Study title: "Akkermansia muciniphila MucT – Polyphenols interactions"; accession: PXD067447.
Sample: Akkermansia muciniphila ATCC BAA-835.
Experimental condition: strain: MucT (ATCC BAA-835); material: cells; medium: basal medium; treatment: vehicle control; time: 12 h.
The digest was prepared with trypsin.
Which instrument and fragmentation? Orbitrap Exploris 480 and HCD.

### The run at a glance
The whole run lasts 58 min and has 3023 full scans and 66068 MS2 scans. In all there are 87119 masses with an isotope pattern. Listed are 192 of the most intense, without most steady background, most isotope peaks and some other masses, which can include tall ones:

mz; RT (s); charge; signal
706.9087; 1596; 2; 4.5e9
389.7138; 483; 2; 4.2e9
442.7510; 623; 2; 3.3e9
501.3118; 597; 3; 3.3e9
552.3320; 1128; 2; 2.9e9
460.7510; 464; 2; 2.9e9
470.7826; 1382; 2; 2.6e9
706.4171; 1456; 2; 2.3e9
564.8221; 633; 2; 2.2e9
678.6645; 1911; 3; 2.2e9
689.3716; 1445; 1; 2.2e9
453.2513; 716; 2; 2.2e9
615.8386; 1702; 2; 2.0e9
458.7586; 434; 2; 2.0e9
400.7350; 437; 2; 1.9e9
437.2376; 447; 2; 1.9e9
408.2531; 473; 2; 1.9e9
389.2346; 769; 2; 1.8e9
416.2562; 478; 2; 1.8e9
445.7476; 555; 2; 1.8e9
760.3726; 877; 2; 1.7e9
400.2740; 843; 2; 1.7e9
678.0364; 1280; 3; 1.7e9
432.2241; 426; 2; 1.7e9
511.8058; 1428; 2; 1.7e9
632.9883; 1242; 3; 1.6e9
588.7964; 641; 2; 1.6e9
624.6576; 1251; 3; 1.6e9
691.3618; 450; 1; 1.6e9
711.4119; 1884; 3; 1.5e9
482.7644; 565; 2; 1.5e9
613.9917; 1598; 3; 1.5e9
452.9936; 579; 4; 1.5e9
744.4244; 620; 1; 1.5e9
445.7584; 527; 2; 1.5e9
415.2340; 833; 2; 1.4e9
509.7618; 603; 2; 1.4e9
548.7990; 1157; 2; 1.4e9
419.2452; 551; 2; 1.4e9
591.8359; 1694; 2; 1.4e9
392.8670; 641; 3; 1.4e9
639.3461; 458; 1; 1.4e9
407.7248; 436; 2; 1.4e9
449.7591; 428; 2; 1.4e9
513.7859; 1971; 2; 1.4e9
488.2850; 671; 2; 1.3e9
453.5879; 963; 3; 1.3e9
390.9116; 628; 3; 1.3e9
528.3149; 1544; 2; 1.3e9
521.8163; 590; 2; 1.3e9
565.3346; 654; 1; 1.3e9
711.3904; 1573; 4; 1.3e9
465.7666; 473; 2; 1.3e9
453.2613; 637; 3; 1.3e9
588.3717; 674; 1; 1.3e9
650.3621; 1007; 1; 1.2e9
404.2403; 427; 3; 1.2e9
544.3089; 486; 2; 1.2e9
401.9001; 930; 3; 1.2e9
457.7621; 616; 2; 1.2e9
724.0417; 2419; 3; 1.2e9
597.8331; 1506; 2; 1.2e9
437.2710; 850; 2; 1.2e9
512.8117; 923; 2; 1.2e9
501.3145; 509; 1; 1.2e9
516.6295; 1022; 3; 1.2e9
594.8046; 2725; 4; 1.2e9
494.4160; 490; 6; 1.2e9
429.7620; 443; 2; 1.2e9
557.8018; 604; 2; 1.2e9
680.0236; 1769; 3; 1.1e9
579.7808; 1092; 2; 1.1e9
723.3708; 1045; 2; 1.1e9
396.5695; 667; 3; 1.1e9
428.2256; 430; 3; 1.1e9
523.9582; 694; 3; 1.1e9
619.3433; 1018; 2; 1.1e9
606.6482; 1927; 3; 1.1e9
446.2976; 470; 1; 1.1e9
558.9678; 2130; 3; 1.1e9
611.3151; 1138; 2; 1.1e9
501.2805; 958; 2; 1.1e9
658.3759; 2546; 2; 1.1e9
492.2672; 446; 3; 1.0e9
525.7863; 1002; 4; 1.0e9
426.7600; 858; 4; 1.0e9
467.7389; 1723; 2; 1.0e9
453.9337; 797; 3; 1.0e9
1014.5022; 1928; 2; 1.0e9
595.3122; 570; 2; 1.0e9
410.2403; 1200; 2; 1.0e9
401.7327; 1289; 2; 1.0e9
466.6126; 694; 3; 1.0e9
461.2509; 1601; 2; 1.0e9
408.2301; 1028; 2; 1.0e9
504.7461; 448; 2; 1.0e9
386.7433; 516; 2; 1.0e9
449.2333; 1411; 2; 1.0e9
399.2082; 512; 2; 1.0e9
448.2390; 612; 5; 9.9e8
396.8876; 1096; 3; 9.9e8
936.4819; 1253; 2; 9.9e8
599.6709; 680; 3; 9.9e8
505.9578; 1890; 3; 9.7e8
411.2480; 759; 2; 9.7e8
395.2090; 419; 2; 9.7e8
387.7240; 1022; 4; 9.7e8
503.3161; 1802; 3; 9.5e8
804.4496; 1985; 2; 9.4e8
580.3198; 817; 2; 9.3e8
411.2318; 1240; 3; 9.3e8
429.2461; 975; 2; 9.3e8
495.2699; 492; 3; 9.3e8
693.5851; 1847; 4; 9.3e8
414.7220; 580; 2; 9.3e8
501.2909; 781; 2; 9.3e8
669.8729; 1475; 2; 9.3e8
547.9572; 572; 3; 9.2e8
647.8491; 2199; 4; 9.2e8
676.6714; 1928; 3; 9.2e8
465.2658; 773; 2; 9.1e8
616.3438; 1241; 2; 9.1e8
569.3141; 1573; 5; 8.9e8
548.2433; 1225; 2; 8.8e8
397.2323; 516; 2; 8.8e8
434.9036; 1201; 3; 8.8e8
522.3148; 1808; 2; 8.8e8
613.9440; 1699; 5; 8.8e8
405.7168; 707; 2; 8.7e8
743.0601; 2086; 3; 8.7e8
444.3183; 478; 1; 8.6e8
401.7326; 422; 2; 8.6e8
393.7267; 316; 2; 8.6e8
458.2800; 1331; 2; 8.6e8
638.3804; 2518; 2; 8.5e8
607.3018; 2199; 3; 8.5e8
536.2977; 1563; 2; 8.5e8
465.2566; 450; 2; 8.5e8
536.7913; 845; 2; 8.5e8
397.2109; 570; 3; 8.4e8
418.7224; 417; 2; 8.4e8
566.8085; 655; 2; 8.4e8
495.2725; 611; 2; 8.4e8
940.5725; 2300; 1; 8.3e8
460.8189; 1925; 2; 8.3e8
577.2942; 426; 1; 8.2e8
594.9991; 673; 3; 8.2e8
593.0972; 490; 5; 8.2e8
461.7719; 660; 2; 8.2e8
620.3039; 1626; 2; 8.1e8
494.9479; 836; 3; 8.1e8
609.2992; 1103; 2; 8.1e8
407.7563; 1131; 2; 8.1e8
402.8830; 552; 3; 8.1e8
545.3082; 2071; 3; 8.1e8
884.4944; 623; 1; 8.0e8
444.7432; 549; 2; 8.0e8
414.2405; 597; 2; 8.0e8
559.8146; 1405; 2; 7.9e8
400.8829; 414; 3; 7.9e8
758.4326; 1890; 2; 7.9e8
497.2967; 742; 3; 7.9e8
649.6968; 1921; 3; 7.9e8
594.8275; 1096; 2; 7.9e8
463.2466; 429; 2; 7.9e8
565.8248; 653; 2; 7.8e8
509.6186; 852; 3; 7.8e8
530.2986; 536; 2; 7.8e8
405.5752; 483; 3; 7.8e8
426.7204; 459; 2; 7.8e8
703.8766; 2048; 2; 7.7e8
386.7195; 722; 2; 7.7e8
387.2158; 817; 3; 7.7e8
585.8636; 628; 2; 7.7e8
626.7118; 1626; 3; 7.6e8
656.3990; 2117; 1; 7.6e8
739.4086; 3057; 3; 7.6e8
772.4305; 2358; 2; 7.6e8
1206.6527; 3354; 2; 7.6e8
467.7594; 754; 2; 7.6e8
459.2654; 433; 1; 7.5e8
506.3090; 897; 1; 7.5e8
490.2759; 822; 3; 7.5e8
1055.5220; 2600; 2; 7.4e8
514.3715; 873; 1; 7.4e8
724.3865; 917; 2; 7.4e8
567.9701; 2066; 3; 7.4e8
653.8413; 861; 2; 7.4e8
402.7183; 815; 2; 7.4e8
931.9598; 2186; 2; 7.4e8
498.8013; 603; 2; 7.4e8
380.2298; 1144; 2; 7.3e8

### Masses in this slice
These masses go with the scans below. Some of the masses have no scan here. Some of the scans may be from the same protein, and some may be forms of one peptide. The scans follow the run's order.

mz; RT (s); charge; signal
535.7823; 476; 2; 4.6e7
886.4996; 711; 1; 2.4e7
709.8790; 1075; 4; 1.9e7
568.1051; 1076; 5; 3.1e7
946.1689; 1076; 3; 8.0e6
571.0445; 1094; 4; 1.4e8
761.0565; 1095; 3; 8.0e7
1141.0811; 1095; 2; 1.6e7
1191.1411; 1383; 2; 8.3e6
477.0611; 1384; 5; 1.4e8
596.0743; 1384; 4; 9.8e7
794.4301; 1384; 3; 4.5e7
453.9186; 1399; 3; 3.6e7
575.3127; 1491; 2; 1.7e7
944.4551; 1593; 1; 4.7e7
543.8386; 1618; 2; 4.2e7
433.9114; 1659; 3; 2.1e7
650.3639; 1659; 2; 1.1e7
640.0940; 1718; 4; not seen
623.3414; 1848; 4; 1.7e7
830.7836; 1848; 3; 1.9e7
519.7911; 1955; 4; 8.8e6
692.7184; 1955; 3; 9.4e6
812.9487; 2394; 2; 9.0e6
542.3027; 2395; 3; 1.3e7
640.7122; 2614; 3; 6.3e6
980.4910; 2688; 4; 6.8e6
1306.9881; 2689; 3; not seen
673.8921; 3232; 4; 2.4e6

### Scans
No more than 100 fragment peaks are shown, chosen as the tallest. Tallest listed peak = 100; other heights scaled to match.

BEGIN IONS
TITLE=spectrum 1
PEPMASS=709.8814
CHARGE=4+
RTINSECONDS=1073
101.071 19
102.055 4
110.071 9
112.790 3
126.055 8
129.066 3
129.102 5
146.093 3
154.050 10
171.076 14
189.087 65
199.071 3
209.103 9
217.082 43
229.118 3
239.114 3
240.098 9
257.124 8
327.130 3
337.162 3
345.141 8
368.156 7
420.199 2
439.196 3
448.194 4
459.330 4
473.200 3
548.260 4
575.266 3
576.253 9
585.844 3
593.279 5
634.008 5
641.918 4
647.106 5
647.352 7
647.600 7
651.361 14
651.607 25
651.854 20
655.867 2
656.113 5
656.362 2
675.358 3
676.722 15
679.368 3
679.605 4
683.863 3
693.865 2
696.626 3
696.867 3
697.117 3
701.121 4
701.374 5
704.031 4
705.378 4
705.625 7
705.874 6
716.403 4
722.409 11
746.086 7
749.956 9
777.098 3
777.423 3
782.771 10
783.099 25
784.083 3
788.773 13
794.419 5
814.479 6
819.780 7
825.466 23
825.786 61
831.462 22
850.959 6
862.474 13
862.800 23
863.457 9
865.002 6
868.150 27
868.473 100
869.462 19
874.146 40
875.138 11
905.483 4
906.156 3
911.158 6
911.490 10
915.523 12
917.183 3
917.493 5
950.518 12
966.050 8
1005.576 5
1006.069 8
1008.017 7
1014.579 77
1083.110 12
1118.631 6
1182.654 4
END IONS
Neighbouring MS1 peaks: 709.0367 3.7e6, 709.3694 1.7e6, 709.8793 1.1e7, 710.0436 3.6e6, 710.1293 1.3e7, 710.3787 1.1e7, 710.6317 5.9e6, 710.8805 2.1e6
Proposed peptides:
1. SEQQQAHPTTTESELIAVRRDKLAK, secure
Source protein: Lysine--tRNA ligase (lysS, B2UQ97)
Fragment assignments:
* 101.071 = imm. Q
* 102.055 = imm. E
* 110.071 = imm. H
* 129.102 = y_1-18
* 189.087 = a_2
* 199.071 = b_2-18
* 217.082 = b_2
* 327.130 = b_3-18
* 337.162 = internal QAH
* 345.141 = b_3
* 459.330 = y_4
* 473.200 = b_4
* 641.918 = y_11^2
* 676.722 = y_18^3
* 705.378 = parent-18^4
* 705.625 = parent-17^4
* 705.874 = parent-17^4 iso1
* 722.409 = y_19^3
* 746.086 = y_20^3
* 749.956 = y_13^2
* 788.773 = y_21^3
* 814.479 = y_14^2
* 831.462 = y_22^3
* 865.002 = y_15^2
* 874.146 = y_23^3
* 915.523 = y_16^2
* 966.050 = y_17^2
* 1005.576 = y_18-18^2
* 1006.069 = y_18-17^2
* 1014.579 = y_18^2
* 1083.110 = y_19^2
* 1118.631 = y_20^2
* 1182.654 = y_21^2

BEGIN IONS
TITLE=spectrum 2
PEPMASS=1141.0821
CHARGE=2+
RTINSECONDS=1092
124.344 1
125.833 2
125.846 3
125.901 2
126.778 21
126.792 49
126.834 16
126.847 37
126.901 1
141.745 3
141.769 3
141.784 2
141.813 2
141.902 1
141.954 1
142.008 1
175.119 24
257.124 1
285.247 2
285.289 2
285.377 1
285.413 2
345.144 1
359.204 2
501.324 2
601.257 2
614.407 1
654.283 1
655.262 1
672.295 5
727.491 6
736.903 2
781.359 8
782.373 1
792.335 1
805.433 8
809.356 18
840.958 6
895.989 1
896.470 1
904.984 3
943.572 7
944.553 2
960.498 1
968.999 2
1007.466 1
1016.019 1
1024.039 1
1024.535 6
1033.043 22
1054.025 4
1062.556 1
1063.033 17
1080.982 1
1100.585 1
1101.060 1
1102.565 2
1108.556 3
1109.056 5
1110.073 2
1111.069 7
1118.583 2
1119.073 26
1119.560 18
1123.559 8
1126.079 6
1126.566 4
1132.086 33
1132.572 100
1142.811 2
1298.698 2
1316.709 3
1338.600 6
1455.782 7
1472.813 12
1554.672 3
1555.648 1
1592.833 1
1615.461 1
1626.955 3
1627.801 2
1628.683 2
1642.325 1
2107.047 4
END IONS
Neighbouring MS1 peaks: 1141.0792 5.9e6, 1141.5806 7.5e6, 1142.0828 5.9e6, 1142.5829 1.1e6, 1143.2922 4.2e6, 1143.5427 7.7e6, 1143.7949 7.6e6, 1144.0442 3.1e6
Compared with scan 1, this peptide measures about 555.35 Da lighter. The peaks in common include that scan's b_3. Shifted by that mass, divided by the ion's charge: scan 1's y_18^2 to 736.903 (y_13^2 here), y_19^2 to 805.433 (y_14^2 here), y_20^2 to 840.958 (y_15^2 here), y_21^2 to 904.984 (y_16^2 here).
Proposed peptides:
1. SEQQQAHPTTTESELIAVRR, secure
Source protein: Lysine--tRNA ligase (lysS, B2UQ97)
Fragment assignments:
* 175.119 = y_1
* 257.124 = internal QQ
* 345.144 = b_3
* 501.324 = y_4
* 601.257 = b_5
* 614.407 = y_5
* 654.283 = b_6-18
* 655.262 = b_6-17
* 672.295 = b_6
* 727.491 = y_6
* 736.903 = y_13^2
* 781.359 = a_7
* 792.335 = b_7-17
* 805.433 = y_14^2
* 809.356 = b_7
* 840.958 = y_15^2
* 895.989 = y_16-18^2
* 896.470 = y_16-17^2
* 904.984 = y_16^2
* 943.572 = y_8
* 960.498 = y_17-17^2
* 968.999 = y_17^2
* 1007.466 = b_9
* 1024.039 = y_18-18^2
* 1024.535 = y_18-17^2
* 1033.043 = y_18^2
* 1054.025 = b_19^2
* 1132.086 = parent-18^2
* 1132.572 = parent-17^2
* 1338.600 = b_12
* 1455.782 = y_13-17
* 1472.813 = y_13
* 1554.672 = b_14
* 1592.833 = y_14-17
* 2107.047 = b_19

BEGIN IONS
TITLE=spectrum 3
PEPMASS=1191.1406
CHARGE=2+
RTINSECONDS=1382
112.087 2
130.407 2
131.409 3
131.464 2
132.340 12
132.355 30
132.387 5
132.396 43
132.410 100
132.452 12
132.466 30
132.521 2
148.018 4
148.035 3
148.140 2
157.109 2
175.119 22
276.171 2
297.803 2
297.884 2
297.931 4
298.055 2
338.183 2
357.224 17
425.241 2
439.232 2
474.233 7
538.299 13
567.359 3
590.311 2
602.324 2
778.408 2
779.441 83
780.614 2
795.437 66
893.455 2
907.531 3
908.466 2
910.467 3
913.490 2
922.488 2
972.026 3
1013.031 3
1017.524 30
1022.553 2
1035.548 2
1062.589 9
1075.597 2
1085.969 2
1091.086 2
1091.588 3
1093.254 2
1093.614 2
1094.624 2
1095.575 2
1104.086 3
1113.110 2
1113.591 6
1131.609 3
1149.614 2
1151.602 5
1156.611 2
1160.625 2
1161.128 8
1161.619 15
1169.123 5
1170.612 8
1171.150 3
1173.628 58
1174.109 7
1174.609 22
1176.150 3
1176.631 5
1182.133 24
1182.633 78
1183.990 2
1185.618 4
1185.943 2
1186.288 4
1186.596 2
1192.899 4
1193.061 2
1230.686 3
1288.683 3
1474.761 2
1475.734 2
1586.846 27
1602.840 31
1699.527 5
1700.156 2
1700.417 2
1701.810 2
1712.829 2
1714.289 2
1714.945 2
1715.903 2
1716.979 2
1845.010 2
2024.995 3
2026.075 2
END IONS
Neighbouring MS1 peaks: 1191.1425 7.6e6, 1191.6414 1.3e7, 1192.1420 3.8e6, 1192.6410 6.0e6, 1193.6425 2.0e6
Proposed peptides:
1. SLRPLPDKWHGLADKEVTYR, secure
Source protein: Lysine--tRNA ligase (lysS, B2UQ97)
Fragment assignments:
* 112.087 = imm. R-17
* 157.109 = y_1-18
* 175.119 = y_1
* 338.183 = y_2
* 357.224 = b_3
* 439.232 = y_3
* 538.299 = y_4
* 567.359 = b_5
* 778.408 = y_6-17
* 779.441 = b_7
* 795.437 = y_6
* 907.531 = b_8
* 910.467 = y_7
* 913.490 = b_16-18^2
* 922.488 = b_16^2
* 972.026 = b_17^2
* 1013.031 = y_17^2
* 1022.553 = b_18^2
* 1075.597 = b_9-18
* 1091.086 = y_18^2
* 1091.588 = y_18^2 iso1
* 1093.614 = b_9
* 1094.624 = b_9 iso1
* 1095.575 = b_19-17^2
* 1104.086 = b_19^2
* 1151.602 = y_10
* 1182.133 = parent-18^2
* 1182.633 = parent-17^2
* 1230.686 = b_10
* 1288.683 = y_11
* 1474.761 = y_12
* 1586.846 = b_14
* 1602.840 = y_13
* 1714.945 = b_15
* 2026.075 = b_18-18

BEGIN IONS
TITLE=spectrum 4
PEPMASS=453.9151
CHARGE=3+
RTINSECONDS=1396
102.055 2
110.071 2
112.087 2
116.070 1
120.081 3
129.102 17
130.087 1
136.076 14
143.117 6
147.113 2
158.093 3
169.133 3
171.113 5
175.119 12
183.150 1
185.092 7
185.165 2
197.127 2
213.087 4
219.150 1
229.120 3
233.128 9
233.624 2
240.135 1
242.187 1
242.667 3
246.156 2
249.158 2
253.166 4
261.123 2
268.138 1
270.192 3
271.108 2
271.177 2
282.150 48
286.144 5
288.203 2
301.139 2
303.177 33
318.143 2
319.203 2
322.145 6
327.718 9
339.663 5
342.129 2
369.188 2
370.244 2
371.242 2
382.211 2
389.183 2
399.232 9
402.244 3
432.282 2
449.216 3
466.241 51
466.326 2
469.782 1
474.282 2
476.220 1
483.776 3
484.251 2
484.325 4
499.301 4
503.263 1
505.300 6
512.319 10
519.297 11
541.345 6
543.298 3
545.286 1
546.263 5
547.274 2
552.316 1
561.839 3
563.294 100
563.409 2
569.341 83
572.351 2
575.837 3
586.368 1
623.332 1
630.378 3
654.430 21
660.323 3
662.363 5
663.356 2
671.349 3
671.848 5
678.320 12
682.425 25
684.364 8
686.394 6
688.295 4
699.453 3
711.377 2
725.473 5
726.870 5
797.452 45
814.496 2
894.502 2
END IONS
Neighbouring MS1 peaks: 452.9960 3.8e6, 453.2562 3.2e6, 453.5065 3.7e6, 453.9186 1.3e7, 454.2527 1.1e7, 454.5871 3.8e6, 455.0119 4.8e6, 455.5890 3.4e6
Proposed peptides:
1. IRELGIDPYGAR, probable
Source protein: Lysine--tRNA ligase (lysS, B2UQ97)
Fragment assignments:
* 102.055 = imm. E
* 112.087 = imm. R-17
* 136.076 = imm. Y
* 143.117 = internal LG-28
* 158.093 = y_1-17
* 171.113 = internal LG
* 175.119 = y_1
* 185.092 = internal DP-28
* 213.087 = internal DP
* 229.120 = internal ID
* 233.128 = internal PY-28
* 233.624 = y_4^2
* 246.156 = y_2
* 253.166 = b_2-17
* 261.123 = internal PY
* 270.192 = b_2
* 282.150 = y_5^2
* 303.177 = y_3
* 318.143 = internal PYG
* 339.663 = y_6^2
* 371.242 = a_3
* 382.211 = b_3-17
* 389.183 = internal PYGA
* 399.232 = b_3
* 449.216 = y_4-17
* 466.241 = y_4
* 484.325 = a_4
* 512.319 = b_4
* 541.345 = a_5
* 546.263 = y_5-17
* 552.316 = b_5-17
* 563.294 = y_5
* 569.341 = b_5
* 654.430 = a_6
* 678.320 = y_6
* 682.425 = b_6
* 797.452 = b_7
* 894.502 = b_8

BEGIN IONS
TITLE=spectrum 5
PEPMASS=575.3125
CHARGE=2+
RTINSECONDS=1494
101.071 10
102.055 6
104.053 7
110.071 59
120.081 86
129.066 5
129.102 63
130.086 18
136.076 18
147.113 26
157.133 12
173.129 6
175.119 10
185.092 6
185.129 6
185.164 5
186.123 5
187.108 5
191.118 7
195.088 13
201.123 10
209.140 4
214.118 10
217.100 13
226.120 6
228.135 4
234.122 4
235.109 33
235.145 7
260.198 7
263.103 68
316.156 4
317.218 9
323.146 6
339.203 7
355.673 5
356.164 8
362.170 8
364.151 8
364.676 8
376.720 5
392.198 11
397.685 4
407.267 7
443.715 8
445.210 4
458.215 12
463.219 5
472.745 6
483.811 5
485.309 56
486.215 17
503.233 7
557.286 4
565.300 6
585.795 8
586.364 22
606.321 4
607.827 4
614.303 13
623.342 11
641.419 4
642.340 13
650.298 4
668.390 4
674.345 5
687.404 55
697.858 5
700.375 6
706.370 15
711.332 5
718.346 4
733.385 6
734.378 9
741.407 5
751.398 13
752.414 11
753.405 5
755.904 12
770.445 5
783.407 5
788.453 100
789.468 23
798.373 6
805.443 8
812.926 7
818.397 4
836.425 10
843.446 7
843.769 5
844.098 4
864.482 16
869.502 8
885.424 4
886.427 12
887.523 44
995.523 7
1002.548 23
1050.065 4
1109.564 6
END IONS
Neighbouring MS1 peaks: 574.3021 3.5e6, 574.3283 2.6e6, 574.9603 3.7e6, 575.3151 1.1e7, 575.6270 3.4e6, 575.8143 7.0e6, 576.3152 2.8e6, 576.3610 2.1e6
Proposed peptides:
1. FDVTTTPAGLK, secure
Source protein: Lysine--tRNA ligase (lysS, B2UQ97)
Fragment assignments:
* 101.071 = internal AG-28
* 120.081 = imm. F
* 129.066 = internal AG
* 129.102 = y_1-18
* 130.086 = y_1-17
* 147.113 = y_1
* 173.129 = internal VT-28
* 201.123 = internal VT
* 226.120 = internal PAG
* 235.109 = a_2
* 260.198 = y_2
* 263.103 = b_2
* 317.218 = y_3
* 339.203 = internal PAGL
* 362.170 = b_3
* 445.210 = b_4-18
* 463.219 = b_4
* 485.309 = y_5
* 687.404 = y_7
* 770.445 = y_8-18
* 788.453 = y_8
* 869.502 = y_9-18
* 887.523 = y_9
* 1002.548 = y_10
Looks chimeric with: HGAGYKNMLQSEFIK [z=3] - b_2 195.088, b_4 323.146, y_3 407.267, b_6 614.303, y_5 623.342, y_6 751.398, y_7 864.482, y_8 995.523, y_9 1109.564

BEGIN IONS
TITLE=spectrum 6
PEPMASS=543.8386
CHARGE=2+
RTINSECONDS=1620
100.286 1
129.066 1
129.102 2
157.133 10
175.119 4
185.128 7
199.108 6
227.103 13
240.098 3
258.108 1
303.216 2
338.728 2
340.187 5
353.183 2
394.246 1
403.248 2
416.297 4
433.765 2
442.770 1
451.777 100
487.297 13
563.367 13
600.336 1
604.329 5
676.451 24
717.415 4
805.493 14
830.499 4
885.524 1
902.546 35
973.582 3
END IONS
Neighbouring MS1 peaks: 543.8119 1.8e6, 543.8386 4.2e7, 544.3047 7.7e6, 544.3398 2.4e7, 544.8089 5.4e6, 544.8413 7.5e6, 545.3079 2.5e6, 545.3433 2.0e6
Proposed peptides:
1. IAPELFLKR, secure
Source protein: Lysine--tRNA ligase (lysS, B2UQ97)
Fragment assignments:
* 157.133 = a_2
* 175.119 = y_1
* 185.128 = b_2
* 199.108 = internal PE-28
* 227.103 = internal PE
* 303.216 = y_2
* 338.728 = y_5^2
* 340.187 = internal PEL
* 394.246 = y_6-18^2
* 403.248 = y_6^2
* 416.297 = y_3
* 442.770 = y_7-18^2
* 451.777 = y_7^2
* 487.297 = y_8^2
* 563.367 = y_4
* 600.336 = internal PELFL
* 676.451 = y_5
* 805.493 = y_6
* 885.524 = y_7-17
* 902.546 = y_7
* 973.582 = y_8

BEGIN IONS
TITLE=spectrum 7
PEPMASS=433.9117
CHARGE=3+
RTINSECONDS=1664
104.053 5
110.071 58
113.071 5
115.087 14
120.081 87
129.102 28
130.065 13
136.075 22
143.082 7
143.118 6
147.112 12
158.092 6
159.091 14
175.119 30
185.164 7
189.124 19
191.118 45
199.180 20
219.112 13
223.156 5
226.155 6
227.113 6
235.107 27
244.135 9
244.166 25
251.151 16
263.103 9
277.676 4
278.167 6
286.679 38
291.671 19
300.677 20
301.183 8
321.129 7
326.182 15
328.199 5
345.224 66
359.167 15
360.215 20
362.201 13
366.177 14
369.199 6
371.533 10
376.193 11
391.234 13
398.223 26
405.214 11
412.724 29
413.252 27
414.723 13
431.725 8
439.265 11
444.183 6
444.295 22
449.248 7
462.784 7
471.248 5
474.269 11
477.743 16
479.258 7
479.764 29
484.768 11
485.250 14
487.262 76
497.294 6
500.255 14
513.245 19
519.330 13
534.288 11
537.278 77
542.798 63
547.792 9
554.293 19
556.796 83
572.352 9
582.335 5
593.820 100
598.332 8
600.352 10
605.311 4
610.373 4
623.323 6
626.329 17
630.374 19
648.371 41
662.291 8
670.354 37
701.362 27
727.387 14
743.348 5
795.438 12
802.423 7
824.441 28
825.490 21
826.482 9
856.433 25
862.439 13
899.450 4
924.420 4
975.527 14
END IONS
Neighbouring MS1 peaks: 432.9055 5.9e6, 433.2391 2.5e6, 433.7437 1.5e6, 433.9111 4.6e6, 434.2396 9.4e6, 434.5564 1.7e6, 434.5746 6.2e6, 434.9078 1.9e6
Proposed peptides:
1. LLDRGDWVGIR, secure
Source protein: Lysine--tRNA ligase (lysS, B2UQ97)
Fragment assignments:
* 158.092 = y_1-17
* 159.091 = imm. W
* 175.119 = y_1
* 199.180 = a_2
* 278.167 = b_5^2
* 328.199 = y_3-17
* 345.224 = y_3
* 444.183 = internal DRGD
* 444.295 = y_4
* 471.248 = y_8-17^2
* 479.764 = y_8^2
* 537.278 = y_9^2
* 593.820 = y_10^2
* 630.374 = y_5
* 670.354 = b_6
* 727.387 = y_6-18
* 802.423 = y_7
* 856.433 = b_7

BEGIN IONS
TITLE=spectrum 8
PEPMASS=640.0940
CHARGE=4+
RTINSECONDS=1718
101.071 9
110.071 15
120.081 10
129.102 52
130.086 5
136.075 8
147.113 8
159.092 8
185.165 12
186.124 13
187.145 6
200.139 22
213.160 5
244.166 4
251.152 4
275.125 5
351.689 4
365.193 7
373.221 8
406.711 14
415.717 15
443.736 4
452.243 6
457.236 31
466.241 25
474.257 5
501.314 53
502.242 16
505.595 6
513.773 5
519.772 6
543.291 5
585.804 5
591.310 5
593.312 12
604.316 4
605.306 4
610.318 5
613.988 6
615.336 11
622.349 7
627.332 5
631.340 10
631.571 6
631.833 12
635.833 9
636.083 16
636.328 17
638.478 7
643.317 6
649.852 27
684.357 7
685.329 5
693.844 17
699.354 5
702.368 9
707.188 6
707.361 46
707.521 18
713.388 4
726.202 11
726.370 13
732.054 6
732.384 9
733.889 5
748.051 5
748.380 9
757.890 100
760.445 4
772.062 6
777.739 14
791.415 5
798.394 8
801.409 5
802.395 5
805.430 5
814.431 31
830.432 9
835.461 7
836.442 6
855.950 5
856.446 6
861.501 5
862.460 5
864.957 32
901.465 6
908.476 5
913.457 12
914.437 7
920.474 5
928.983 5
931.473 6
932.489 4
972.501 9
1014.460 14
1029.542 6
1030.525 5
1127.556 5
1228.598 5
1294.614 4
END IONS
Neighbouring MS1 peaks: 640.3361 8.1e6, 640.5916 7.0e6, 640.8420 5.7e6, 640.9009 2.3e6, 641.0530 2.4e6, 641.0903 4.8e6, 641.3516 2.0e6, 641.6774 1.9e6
Proposed peptides:
1. GKIQGFLHKNEVDETTWKLWK, probable
Source protein: Lysine--tRNA ligase (lysS, B2UQ97)
Fragment assignments:
* 101.071 = imm. Q
* 110.071 = imm. H
* 120.081 = imm. F
* 129.102 = y_1-18
* 130.086 = y_1-17
* 147.113 = y_1
* 159.092 = imm. W
* 186.124 = b_2
* 605.306 = y_14^3
* 635.833 = parent-17^4
* 636.083 = parent-17^4 iso1
* 636.328 = parent-17^4 iso2
* 733.889 = b_13^2
* 760.445 = y_5
* 791.415 = y_19^3
* 830.432 = y_13-17^2
* 861.501 = y_6
Looks chimeric with: NLHHISQTLTDLFHREDPTRK [z=4] - b_3 365.193, y_4 501.314, b_5 615.336, b_6 702.368, b_8 931.473

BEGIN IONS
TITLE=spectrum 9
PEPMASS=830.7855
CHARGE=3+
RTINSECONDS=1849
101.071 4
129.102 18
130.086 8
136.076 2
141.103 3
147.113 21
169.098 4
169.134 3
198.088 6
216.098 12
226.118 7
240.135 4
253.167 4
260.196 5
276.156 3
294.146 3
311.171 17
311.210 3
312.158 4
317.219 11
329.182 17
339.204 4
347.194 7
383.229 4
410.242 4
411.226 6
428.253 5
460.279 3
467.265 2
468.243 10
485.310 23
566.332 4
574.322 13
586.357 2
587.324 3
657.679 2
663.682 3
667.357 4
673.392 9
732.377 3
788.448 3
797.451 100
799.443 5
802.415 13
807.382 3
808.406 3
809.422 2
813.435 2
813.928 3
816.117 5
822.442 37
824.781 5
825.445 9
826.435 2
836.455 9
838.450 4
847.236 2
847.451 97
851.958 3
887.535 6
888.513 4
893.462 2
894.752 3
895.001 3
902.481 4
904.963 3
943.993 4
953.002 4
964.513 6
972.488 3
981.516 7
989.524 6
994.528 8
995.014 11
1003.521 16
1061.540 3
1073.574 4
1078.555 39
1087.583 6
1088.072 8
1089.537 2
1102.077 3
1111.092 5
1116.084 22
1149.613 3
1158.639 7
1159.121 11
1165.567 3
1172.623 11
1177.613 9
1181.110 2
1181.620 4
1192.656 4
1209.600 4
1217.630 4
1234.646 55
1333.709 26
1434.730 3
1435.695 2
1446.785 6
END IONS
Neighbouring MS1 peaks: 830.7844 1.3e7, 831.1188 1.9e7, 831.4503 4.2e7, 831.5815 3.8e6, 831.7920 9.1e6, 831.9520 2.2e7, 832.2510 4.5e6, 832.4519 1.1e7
Compared with scan 4, this peptide measures about 1130.61 Da heavier. Recurring here: scan 4's b_7. Moved by the same mass, divided by the ion's charge: scan 4's y_5^2 to 847.451 (y_16^2 here), y_6^2 to 904.963 (y_17^2 here).
Proposed peptides:
1. IRELGIDPYGARFDVTTTPAGLK, secure
Source protein: Lysine--tRNA ligase (lysS, B2UQ97)
Fragment assignments:
* 129.102 = y_1-18
* 130.086 = y_1-17
* 136.076 = imm. Y
* 141.103 = internal PA-28
* 147.113 = y_1
* 169.098 = internal PA
* 226.118 = internal PAG
* 253.167 = b_2-17
* 260.196 = y_2
* 317.219 = y_3
* 339.204 = internal PAGL
* 485.310 = y_5
* 586.357 = y_6
* 788.448 = y_8
* 797.451 = b_7
* 802.415 = b_14^2
* 824.781 = parent-18^3
* 838.450 = y_16-18^2
* 847.451 = y_16^2
* 851.958 = b_15^2
* 887.535 = y_9
* 893.462 = b_16-18^2
* 902.481 = b_16^2
* 904.963 = y_17^2
* 943.993 = b_17-18^2
* 953.002 = b_17^2
* 981.516 = y_19-17^2
* 994.528 = b_18-18^2
* 995.014 = b_18-17^2
* 1003.521 = b_18^2
* 1078.555 = b_20-18^2
* 1087.583 = b_20^2
* 1102.077 = y_21-18^2
* 1111.092 = y_21^2
* 1116.084 = b_21^2
* 1149.613 = y_11
* 1172.623 = b_22^2
Looks chimeric with: QSIVGVNQYVNLAEK [z=2] - b_2 216.098, y_2 276.156, b_3 329.182, y_3 347.194, b_4 428.253, y_4 460.279, y_5 574.322, y_6 673.392, y_7 836.455, y_8 964.513, y_11 1234.646, y_12 1333.709

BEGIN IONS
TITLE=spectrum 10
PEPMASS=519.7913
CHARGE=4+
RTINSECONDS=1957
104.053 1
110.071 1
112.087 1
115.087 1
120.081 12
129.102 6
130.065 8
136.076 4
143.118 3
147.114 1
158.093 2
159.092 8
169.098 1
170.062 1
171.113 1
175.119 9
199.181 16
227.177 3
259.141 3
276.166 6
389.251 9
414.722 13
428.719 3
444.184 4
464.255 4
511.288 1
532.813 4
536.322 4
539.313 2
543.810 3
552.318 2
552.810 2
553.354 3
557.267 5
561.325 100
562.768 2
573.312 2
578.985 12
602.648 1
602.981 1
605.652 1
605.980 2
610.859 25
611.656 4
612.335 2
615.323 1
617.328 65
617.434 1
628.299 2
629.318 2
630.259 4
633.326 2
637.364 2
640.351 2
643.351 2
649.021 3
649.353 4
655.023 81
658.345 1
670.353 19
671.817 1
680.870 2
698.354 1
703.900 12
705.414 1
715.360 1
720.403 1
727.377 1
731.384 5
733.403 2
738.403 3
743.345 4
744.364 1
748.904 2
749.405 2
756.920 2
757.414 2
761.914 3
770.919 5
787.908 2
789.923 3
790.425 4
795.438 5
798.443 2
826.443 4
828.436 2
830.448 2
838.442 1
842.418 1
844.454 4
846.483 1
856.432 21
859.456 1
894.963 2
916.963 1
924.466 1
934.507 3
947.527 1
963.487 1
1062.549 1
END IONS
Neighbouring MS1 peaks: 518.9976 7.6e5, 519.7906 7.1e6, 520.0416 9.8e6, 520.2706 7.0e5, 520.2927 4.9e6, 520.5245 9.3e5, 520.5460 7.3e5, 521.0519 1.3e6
Against scan 7, this peptide measures about 776.42 Da heavier. Shared peaks include that scan's b_6, b_7 and y_1.
Proposed peptides:
1. LLDRGDWVGIRGTTFLTR, secure
Source protein: Lysine--tRNA ligase (lysS, B2UQ97)
Fragment assignments:
* 112.087 = imm. R-17
* 120.081 = imm. F
* 143.118 = internal GI-28
* 158.093 = y_1-17
* 159.092 = imm. W
* 171.113 = internal GI
* 175.119 = y_1
* 199.181 = a_2
* 227.177 = b_2
* 259.141 = y_2-17
* 276.166 = y_2
* 389.251 = y_3
* 428.719 = b_7^2
* 444.184 = internal DRGD
* 532.813 = y_9^2
* 536.322 = y_4
* 552.318 = y_10-18^2
* 552.810 = y_10-17^2
* 561.325 = y_10^2
* 578.985 = y_15^3
* 610.859 = y_11^2
* 617.328 = y_16^3
* 637.364 = y_5
* 655.023 = y_17^3
* 670.353 = b_6
* 703.900 = y_12^2
* 761.914 = b_14-18^2
* 770.919 = b_14^2
* 789.923 = y_14^2
* 790.425 = y_14^2 iso1
* 795.438 = y_7
* 828.436 = a_7
* 844.454 = b_15^2
* 856.432 = b_7
* 859.456 = y_15-17^2
* 934.507 = y_8-17

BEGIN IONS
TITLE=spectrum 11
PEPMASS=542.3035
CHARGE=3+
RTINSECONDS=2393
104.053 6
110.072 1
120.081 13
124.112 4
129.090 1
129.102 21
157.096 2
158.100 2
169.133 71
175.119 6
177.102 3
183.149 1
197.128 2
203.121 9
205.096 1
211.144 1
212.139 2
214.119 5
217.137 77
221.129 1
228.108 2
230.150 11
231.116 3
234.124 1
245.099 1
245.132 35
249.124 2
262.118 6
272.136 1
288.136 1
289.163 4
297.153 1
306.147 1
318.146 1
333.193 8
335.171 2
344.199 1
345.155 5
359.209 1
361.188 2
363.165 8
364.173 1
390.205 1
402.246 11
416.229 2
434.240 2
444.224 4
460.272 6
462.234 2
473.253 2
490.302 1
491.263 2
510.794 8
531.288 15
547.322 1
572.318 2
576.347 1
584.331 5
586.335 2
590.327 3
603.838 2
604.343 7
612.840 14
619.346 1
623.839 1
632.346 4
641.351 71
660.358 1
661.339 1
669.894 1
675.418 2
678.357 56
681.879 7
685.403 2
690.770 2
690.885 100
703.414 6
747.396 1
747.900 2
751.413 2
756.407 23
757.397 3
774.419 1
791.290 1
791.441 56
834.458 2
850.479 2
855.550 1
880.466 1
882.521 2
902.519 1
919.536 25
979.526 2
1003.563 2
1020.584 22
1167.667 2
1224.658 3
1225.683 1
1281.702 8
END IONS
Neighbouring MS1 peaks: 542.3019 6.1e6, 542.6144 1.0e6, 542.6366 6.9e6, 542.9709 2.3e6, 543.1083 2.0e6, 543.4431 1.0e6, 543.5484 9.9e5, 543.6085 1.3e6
Proposed peptides:
1. LMVGGFTKIFELNR, secure
Source protein: Lysine--tRNA ligase (lysS, B2UQ97)
Fragment assignments:
* 104.053 = imm. M
* 120.081 = imm. F
* 129.102 = internal VG-28
* 157.096 = internal VG
* 175.119 = y_1
* 177.102 = internal GF-28
* 203.121 = internal MV-28
* 205.096 = internal GF
* 212.139 = internal TK-18
* 214.119 = internal VGG
* 217.137 = a_2
* 221.129 = internal FT-28
* 230.150 = internal TK
* 231.116 = internal MV
* 245.132 = b_2
* 249.124 = internal FT
* 262.118 = internal GGF
* 272.136 = y_2-17
* 288.136 = internal MVG
* 289.163 = y_2
* 306.147 = internal GFT
* 344.199 = b_3
* 361.188 = internal VGGF
* 363.165 = internal GGFT
* 390.205 = internal IFE
* 402.246 = y_3
* 434.240 = internal GFTK
* 460.272 = y_7^2
* 490.302 = internal FTKI
* 510.794 = y_8^2
* 531.288 = y_4
* 584.331 = y_9^2
* 603.838 = y_10-18^2
* 612.840 = y_10^2
* 632.346 = y_11-18^2
* 641.351 = y_11^2
* 678.357 = y_5
* 681.879 = y_12-18^2
* 690.885 = y_12^2
* 747.396 = y_13-18^2
* 747.900 = y_13-17^2
* 756.407 = y_13^2
* 774.419 = y_6-17
* 791.441 = y_6
* 834.458 = b_8
* 902.519 = y_7-17
* 919.536 = y_7
* 1003.563 = y_8-17
* 1020.584 = y_8
* 1281.702 = y_11

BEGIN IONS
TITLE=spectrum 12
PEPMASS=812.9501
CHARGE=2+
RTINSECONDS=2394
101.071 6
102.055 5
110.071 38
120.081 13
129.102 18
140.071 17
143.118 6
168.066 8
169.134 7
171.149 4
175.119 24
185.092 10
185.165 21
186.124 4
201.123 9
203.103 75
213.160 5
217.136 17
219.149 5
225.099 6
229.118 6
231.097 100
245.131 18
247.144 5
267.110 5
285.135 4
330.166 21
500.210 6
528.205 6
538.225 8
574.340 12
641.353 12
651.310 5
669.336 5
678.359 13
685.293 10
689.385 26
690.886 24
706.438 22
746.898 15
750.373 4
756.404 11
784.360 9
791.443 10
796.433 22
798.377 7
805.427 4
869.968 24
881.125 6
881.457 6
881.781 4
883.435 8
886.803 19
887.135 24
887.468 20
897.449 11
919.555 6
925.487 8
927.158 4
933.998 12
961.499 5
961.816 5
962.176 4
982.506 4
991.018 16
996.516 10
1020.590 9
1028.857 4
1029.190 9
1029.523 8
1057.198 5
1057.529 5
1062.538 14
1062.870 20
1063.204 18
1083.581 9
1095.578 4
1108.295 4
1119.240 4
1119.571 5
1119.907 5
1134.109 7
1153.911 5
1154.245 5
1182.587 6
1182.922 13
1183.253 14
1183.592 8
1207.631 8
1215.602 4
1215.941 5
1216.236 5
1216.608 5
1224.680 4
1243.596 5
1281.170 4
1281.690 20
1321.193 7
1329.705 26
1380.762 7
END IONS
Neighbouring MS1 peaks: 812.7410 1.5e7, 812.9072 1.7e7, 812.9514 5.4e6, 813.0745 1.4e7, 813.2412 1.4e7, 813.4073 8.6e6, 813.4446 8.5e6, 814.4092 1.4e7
Same neutral mass as scan 11, at another charge and at about the same time. Recurring here: that scan's y_1, y_5, y_6, y_8, y_11, y_11^2, y_12^2 and y_13^2.
Proposed peptides:
1. LMVGGFTKIFELNR, secure
Source protein: Lysine--tRNA ligase (lysS, B2UQ97)
Fragment assignments:
* 102.055 = imm. E
* 120.081 = imm. F
* 175.119 = y_1
* 217.136 = a_2
* 245.131 = b_2
* 641.353 = y_11^2
* 678.359 = y_5
* 690.886 = y_12^2
* 756.404 = y_13^2
* 791.443 = y_6
* 1020.590 = y_8
* 1207.631 = y_10-17
* 1224.680 = y_10
* 1281.690 = y_11
* 1380.762 = y_12

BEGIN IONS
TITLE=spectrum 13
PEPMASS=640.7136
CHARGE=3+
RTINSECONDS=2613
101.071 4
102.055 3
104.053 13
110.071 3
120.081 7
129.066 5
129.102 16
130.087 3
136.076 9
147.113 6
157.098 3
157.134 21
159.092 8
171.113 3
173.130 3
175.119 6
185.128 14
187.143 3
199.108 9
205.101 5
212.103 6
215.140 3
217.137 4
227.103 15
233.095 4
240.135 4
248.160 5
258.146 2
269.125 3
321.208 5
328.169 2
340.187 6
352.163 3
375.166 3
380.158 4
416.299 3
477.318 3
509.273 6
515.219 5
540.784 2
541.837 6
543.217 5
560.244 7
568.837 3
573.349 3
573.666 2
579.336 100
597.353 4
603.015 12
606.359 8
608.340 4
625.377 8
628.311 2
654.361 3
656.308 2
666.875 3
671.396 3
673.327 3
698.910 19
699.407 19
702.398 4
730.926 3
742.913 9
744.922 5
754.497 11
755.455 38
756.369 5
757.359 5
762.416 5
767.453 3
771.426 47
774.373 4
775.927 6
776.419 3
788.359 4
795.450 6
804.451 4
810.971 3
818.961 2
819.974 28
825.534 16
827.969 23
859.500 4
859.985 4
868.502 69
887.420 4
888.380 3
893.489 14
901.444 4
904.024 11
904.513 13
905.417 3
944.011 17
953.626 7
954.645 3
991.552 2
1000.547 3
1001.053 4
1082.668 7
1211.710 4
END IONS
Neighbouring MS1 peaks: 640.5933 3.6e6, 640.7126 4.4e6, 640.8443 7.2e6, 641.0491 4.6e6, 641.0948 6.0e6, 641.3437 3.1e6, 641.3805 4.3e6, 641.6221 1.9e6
Compared with scan 6, this peptide measures about 833.46 Da heavier. Recurring here: scan 6's b_2. Shifted by that mass, divided by the ion's charge: that scan's y_5^2 to 755.455 (y_13^2 here), y_6^2 to 819.974 (y_14^2 here), y_7^2 to 868.502 (y_15^2 here), y_8^2 to 904.024 (y_16^2 here).
Proposed peptides:
1. IAPELFLKRLMVGGFTK, secure
Source protein: Lysine--tRNA ligase (lysS, B2UQ97)
Fragment assignments:
* 102.055 = imm. E
* 104.053 = imm. M
* 120.081 = imm. F
* 129.102 = y_1-18
* 130.087 = y_1-17
* 147.113 = y_1
* 157.134 = a_2
* 185.128 = b_2
* 248.160 = y_2
* 340.187 = internal PEL
* 509.273 = y_5
* 568.837 = y_10^2
* 579.336 = y_15^3
* 603.015 = y_16^3
* 608.340 = y_6
* 625.377 = y_11^2
* 698.910 = y_12^2
* 699.407 = y_12^2 iso1
* 755.455 = y_13^2
* 810.971 = y_14-18^2
* 819.974 = y_14^2
* 859.500 = y_15-18^2
* 859.985 = y_15-17^2
* 868.502 = y_15^2
* 904.024 = y_16^2

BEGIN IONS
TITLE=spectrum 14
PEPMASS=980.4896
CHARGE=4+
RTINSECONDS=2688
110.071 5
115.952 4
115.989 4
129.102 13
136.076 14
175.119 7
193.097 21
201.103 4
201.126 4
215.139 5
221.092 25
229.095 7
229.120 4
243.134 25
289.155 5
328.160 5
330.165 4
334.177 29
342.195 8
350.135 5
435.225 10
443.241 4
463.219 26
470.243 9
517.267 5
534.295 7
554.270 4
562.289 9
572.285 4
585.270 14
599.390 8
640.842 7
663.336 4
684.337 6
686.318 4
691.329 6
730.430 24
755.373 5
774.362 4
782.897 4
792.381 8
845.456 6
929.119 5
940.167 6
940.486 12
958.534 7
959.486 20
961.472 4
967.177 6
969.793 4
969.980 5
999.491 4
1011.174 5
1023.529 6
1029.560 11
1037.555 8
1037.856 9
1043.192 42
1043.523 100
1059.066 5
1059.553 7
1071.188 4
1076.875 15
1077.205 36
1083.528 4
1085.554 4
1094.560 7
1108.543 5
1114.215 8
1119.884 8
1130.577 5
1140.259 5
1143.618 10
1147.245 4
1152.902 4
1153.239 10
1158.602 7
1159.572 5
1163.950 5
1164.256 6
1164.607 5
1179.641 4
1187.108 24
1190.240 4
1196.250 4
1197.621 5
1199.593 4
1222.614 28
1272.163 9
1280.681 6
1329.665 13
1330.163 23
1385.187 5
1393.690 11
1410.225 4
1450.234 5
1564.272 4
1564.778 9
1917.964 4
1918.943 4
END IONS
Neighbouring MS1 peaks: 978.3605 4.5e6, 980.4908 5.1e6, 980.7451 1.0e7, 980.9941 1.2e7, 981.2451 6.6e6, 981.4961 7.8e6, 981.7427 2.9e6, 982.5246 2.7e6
Proposed peptides:
1. GYLEVETPMLQDVAGGAAAKPFETYHNALDMPLTLR, secure
Source protein: Lysine--tRNA ligase (lysS, B2UQ97)
Fragment assignments:
* 110.071 = imm. H
* 136.076 = imm. Y
* 175.119 = y_1
* 193.097 = a_2
* 215.139 = internal LT
* 221.092 = b_2
* 229.120 = internal EV
* 243.134 = internal LE
* 330.165 = internal VET
* 334.177 = b_3
* 435.225 = a_4
* 463.219 = b_4
* 470.243 = internal PMLQ
* 534.295 = a_5
* 562.289 = b_5
* 585.270 = internal PMLQD
* 599.390 = y_5
* 640.842 = y_11^2
* 663.336 = a_6
* 684.337 = internal PMLQDV
* 691.329 = b_6
* 730.430 = y_6
* 774.362 = b_7-18
* 792.381 = b_7
* 845.456 = y_7
* 958.534 = y_8
* 959.486 = y_16^2
* 967.177 = y_27^3
* 1023.529 = y_17^2
* 1029.560 = y_9
* 1043.192 = y_29^3
* 1043.523 = y_29^3 iso1
* 1059.066 = y_18^2
* 1076.875 = y_30^3
* 1077.205 = y_30^3 iso1
* 1085.554 = y_19-18^2
* 1094.560 = y_19^2
* 1119.884 = y_31^3
* 1143.618 = y_10
* 1152.902 = y_32^3
* 1153.239 = y_32^3 iso1
* 1158.602 = y_21^2
* 1187.108 = y_22^2
* 1222.614 = y_23^2
* 1272.163 = y_24^2
* 1280.681 = y_11
* 1329.665 = y_25^2
* 1330.163 = y_25^2 iso1
* 1385.187 = y_26-17^2
* 1393.690 = y_26^2
* 1450.234 = y_27^2
* 1564.272 = y_29^2
* 1564.778 = y_29^2 iso1
* 1917.964 = y_16

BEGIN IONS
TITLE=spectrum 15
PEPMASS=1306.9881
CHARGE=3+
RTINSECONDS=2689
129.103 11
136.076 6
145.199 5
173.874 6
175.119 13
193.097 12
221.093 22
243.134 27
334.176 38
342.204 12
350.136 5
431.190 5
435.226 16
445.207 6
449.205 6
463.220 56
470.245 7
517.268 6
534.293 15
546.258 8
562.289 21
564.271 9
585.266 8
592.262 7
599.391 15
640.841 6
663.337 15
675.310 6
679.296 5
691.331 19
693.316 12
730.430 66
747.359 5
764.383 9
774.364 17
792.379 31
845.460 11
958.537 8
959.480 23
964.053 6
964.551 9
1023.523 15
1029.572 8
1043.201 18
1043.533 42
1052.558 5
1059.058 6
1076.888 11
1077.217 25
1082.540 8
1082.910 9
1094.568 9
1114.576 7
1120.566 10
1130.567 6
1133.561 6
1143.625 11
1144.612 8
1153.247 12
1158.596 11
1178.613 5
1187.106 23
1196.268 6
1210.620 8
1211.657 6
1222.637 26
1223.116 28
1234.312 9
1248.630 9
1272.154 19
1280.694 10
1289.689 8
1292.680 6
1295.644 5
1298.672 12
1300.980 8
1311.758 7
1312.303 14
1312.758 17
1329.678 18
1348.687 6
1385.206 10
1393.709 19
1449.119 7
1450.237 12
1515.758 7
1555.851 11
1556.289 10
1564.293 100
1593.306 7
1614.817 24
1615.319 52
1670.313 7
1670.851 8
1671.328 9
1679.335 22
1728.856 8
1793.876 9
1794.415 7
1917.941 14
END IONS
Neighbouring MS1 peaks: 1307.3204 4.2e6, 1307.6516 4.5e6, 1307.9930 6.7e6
The same neutral mass as scan 14, in a different charge state and at about the same time. Recurring here: that scan's y_21^2, y_22^2, y_23^2, y_24^2, y_25^2, y_26^2, y_27^2 and y_29^2.
Proposed peptides:
1. GYLEVETPMLQDVAGGAAAKPFETYHNALDMPLTLR, secure
Source protein: Lysine--tRNA ligase (lysS, B2UQ97)
Fragment assignments:
* 136.076 = imm. Y
* 175.119 = y_1
* 193.097 = a_2
* 221.093 = b_2
* 243.134 = internal LE
* 334.176 = b_3
* 342.204 = internal LEV
* 435.226 = a_4
* 445.207 = b_4-18
* 463.220 = b_4
* 470.245 = internal PMLQ
* 534.293 = a_5
* 562.289 = b_5
* 599.391 = y_5
* 640.841 = y_11^2
* 663.337 = a_6
* 691.331 = b_6
* 730.430 = y_6
* 764.383 = y_13-17^2
* 774.364 = b_7-18
* 792.379 = b_7
* 845.460 = y_7
* 958.537 = y_8
* 959.480 = y_16^2
* 1023.523 = y_17^2
* 1029.572 = y_9
* 1059.058 = y_18^2
* 1094.568 = y_19^2
* 1114.576 = b_22-18^2
* 1133.561 = b_10
* 1143.625 = y_10
* 1158.596 = y_21^2
* 1178.613 = y_22-17^2
* 1187.106 = y_22^2
* 1222.637 = y_23^2
* 1272.154 = y_24^2
* 1280.694 = y_11
* 1300.980 = parent-18^3
* 1329.678 = y_25^2
* 1385.206 = y_26-17^2
* 1393.709 = y_26^2
* 1450.237 = y_27^2
* 1515.758 = y_28^2
* 1564.293 = y_29^2
* 1614.817 = y_30^2
* 1615.319 = y_30^2 iso1
* 1670.313 = y_31-18^2
* 1670.851 = y_31-17^2
* 1679.335 = y_31^2
* 1728.856 = y_32^2
* 1917.941 = y_16

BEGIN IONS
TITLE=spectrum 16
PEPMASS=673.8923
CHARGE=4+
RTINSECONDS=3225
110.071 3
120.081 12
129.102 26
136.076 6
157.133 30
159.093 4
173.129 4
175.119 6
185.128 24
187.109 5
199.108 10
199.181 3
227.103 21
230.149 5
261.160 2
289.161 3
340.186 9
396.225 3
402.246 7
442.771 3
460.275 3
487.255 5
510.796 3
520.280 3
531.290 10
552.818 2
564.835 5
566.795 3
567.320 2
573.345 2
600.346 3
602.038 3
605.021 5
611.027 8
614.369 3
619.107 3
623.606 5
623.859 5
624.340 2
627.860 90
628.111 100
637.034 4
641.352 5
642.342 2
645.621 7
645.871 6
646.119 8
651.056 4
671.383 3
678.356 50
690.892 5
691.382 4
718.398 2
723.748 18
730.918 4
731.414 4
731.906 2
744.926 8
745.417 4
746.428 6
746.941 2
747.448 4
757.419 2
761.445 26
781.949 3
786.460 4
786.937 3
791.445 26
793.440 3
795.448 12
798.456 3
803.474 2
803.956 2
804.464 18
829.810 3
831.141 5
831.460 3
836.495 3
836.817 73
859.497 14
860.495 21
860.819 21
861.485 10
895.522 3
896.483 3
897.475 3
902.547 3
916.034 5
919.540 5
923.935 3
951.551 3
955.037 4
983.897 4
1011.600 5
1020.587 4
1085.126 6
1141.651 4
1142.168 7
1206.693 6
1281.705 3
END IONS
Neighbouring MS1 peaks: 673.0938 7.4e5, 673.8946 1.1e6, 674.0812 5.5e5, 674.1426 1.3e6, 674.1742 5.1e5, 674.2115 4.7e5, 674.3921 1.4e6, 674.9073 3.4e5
Compared with scan 13, this peptide measures about 772.42 Da heavier. The peaks in common include scan 13's b_2. Shifted by that mass, divided by the ion's charge: scan 13's y_1 to 919.540 (y_7 here), y_2 to 1020.587 (y_8 here), y_5 to 1281.705 (y_11 here), y_10^2 to 955.037 (y_16^2 here), y_11^2 to 1011.600 (y_17^2 here).
Proposed peptides:
1. IAPELFLKRLMVGGFTKIFELNR, secure
Source protein: Lysine--tRNA ligase (lysS, B2UQ97)
Fragment assignments:
* 120.081 = imm. F
* 157.133 = a_2
* 175.119 = y_1
* 185.128 = b_2
* 199.108 = internal PE-28
* 227.103 = internal PE
* 230.149 = internal TK
* 261.160 = internal LF
* 289.161 = y_2
* 340.186 = internal PEL
* 396.225 = y_6^2
* 402.246 = y_3
* 460.275 = y_7^2
* 487.255 = internal PELF
* 510.796 = y_8^2
* 531.290 = y_4
* 627.860 = y_21^4
* 628.111 = y_21^4 iso1
* 637.034 = y_16^3
* 641.352 = y_11^2
* 645.621 = y_22^4
* 645.871 = y_22^4 iso1
* 646.119 = y_22^4 iso2
* 671.383 = b_6
* 678.356 = y_5
* 690.892 = y_12^2
* 723.748 = y_18^3
* 761.445 = y_19^3
* 791.445 = y_6
* 803.956 = y_14-18^2
* 804.464 = y_20^3
* 836.817 = y_21^3
* 860.495 = y_22^3
* 895.522 = b_8-17
* 919.540 = y_7
* 951.551 = b_17^2
* 955.037 = y_16^2
* 1011.600 = y_17^2
* 1020.587 = y_8
* 1085.126 = y_18^2
* 1141.651 = y_19^2
* 1281.705 = y_11

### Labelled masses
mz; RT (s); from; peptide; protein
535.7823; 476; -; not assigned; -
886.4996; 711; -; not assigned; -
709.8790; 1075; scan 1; SEQQQAHPTTTESELIAVRRDKLAK; lysS
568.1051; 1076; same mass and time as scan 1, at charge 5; SEQQQAHPTTTESELIAVRRDKLAK; lysS
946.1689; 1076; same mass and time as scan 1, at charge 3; SEQQQAHPTTTESELIAVRRDKLAK; lysS
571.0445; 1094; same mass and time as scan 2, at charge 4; SEQQQAHPTTTESELIAVRR; lysS
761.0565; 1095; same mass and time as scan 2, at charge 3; SEQQQAHPTTTESELIAVRR; lysS
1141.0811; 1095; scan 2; SEQQQAHPTTTESELIAVRR; lysS
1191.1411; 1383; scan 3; SLRPLPDKWHGLADKEVTYR; lysS
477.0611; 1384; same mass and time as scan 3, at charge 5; SLRPLPDKWHGLADKEVTYR; lysS
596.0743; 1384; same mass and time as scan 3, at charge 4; SLRPLPDKWHGLADKEVTYR; lysS
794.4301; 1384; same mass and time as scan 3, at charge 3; SLRPLPDKWHGLADKEVTYR; lysS
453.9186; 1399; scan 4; IRELGIDPYGAR; lysS
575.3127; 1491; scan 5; FDVTTTPAGLK; lysS
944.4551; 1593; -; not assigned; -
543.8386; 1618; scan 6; IAPELFLKR; lysS
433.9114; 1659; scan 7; LLDRGDWVGIR; lysS
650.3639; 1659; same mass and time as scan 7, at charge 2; LLDRGDWVGIR; lysS
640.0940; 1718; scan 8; GKIQGFLHKNEVDETTWKLWK; lysS
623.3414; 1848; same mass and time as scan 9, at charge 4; IRELGIDPYGARFDVTTTPAGLK; lysS
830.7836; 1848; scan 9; IRELGIDPYGARFDVTTTPAGLK; lysS
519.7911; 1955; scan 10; LLDRGDWVGIRGTTFLTR; lysS
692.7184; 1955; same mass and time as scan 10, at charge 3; LLDRGDWVGIRGTTFLTR; lysS
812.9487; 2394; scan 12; LMVGGFTKIFELNR; lysS
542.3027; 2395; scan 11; LMVGGFTKIFELNR; lysS
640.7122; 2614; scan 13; IAPELFLKRLMVGGFTK; lysS
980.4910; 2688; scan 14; GYLEVETPMLQDVAGGAAAKPFETYHNALDMPLTLR; lysS
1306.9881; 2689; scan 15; GYLEVETPMLQDVAGGAAAKPFETYHNALDMPLTLR; lysS
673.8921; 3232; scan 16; IAPELFLKRLMVGGFTKIFELNR; lysS

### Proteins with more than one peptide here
- Scans 1, 2, 3, 4, 5, 6, 7, 8, 9, 10, 11, 12, 13, 14, 15 and 16: 14 peptides of Lysine--tRNA ligase (lysS, B2UQ97). These scans cover residues 2-49, 83-121, 138-157 and 191-249 of its 493 residues.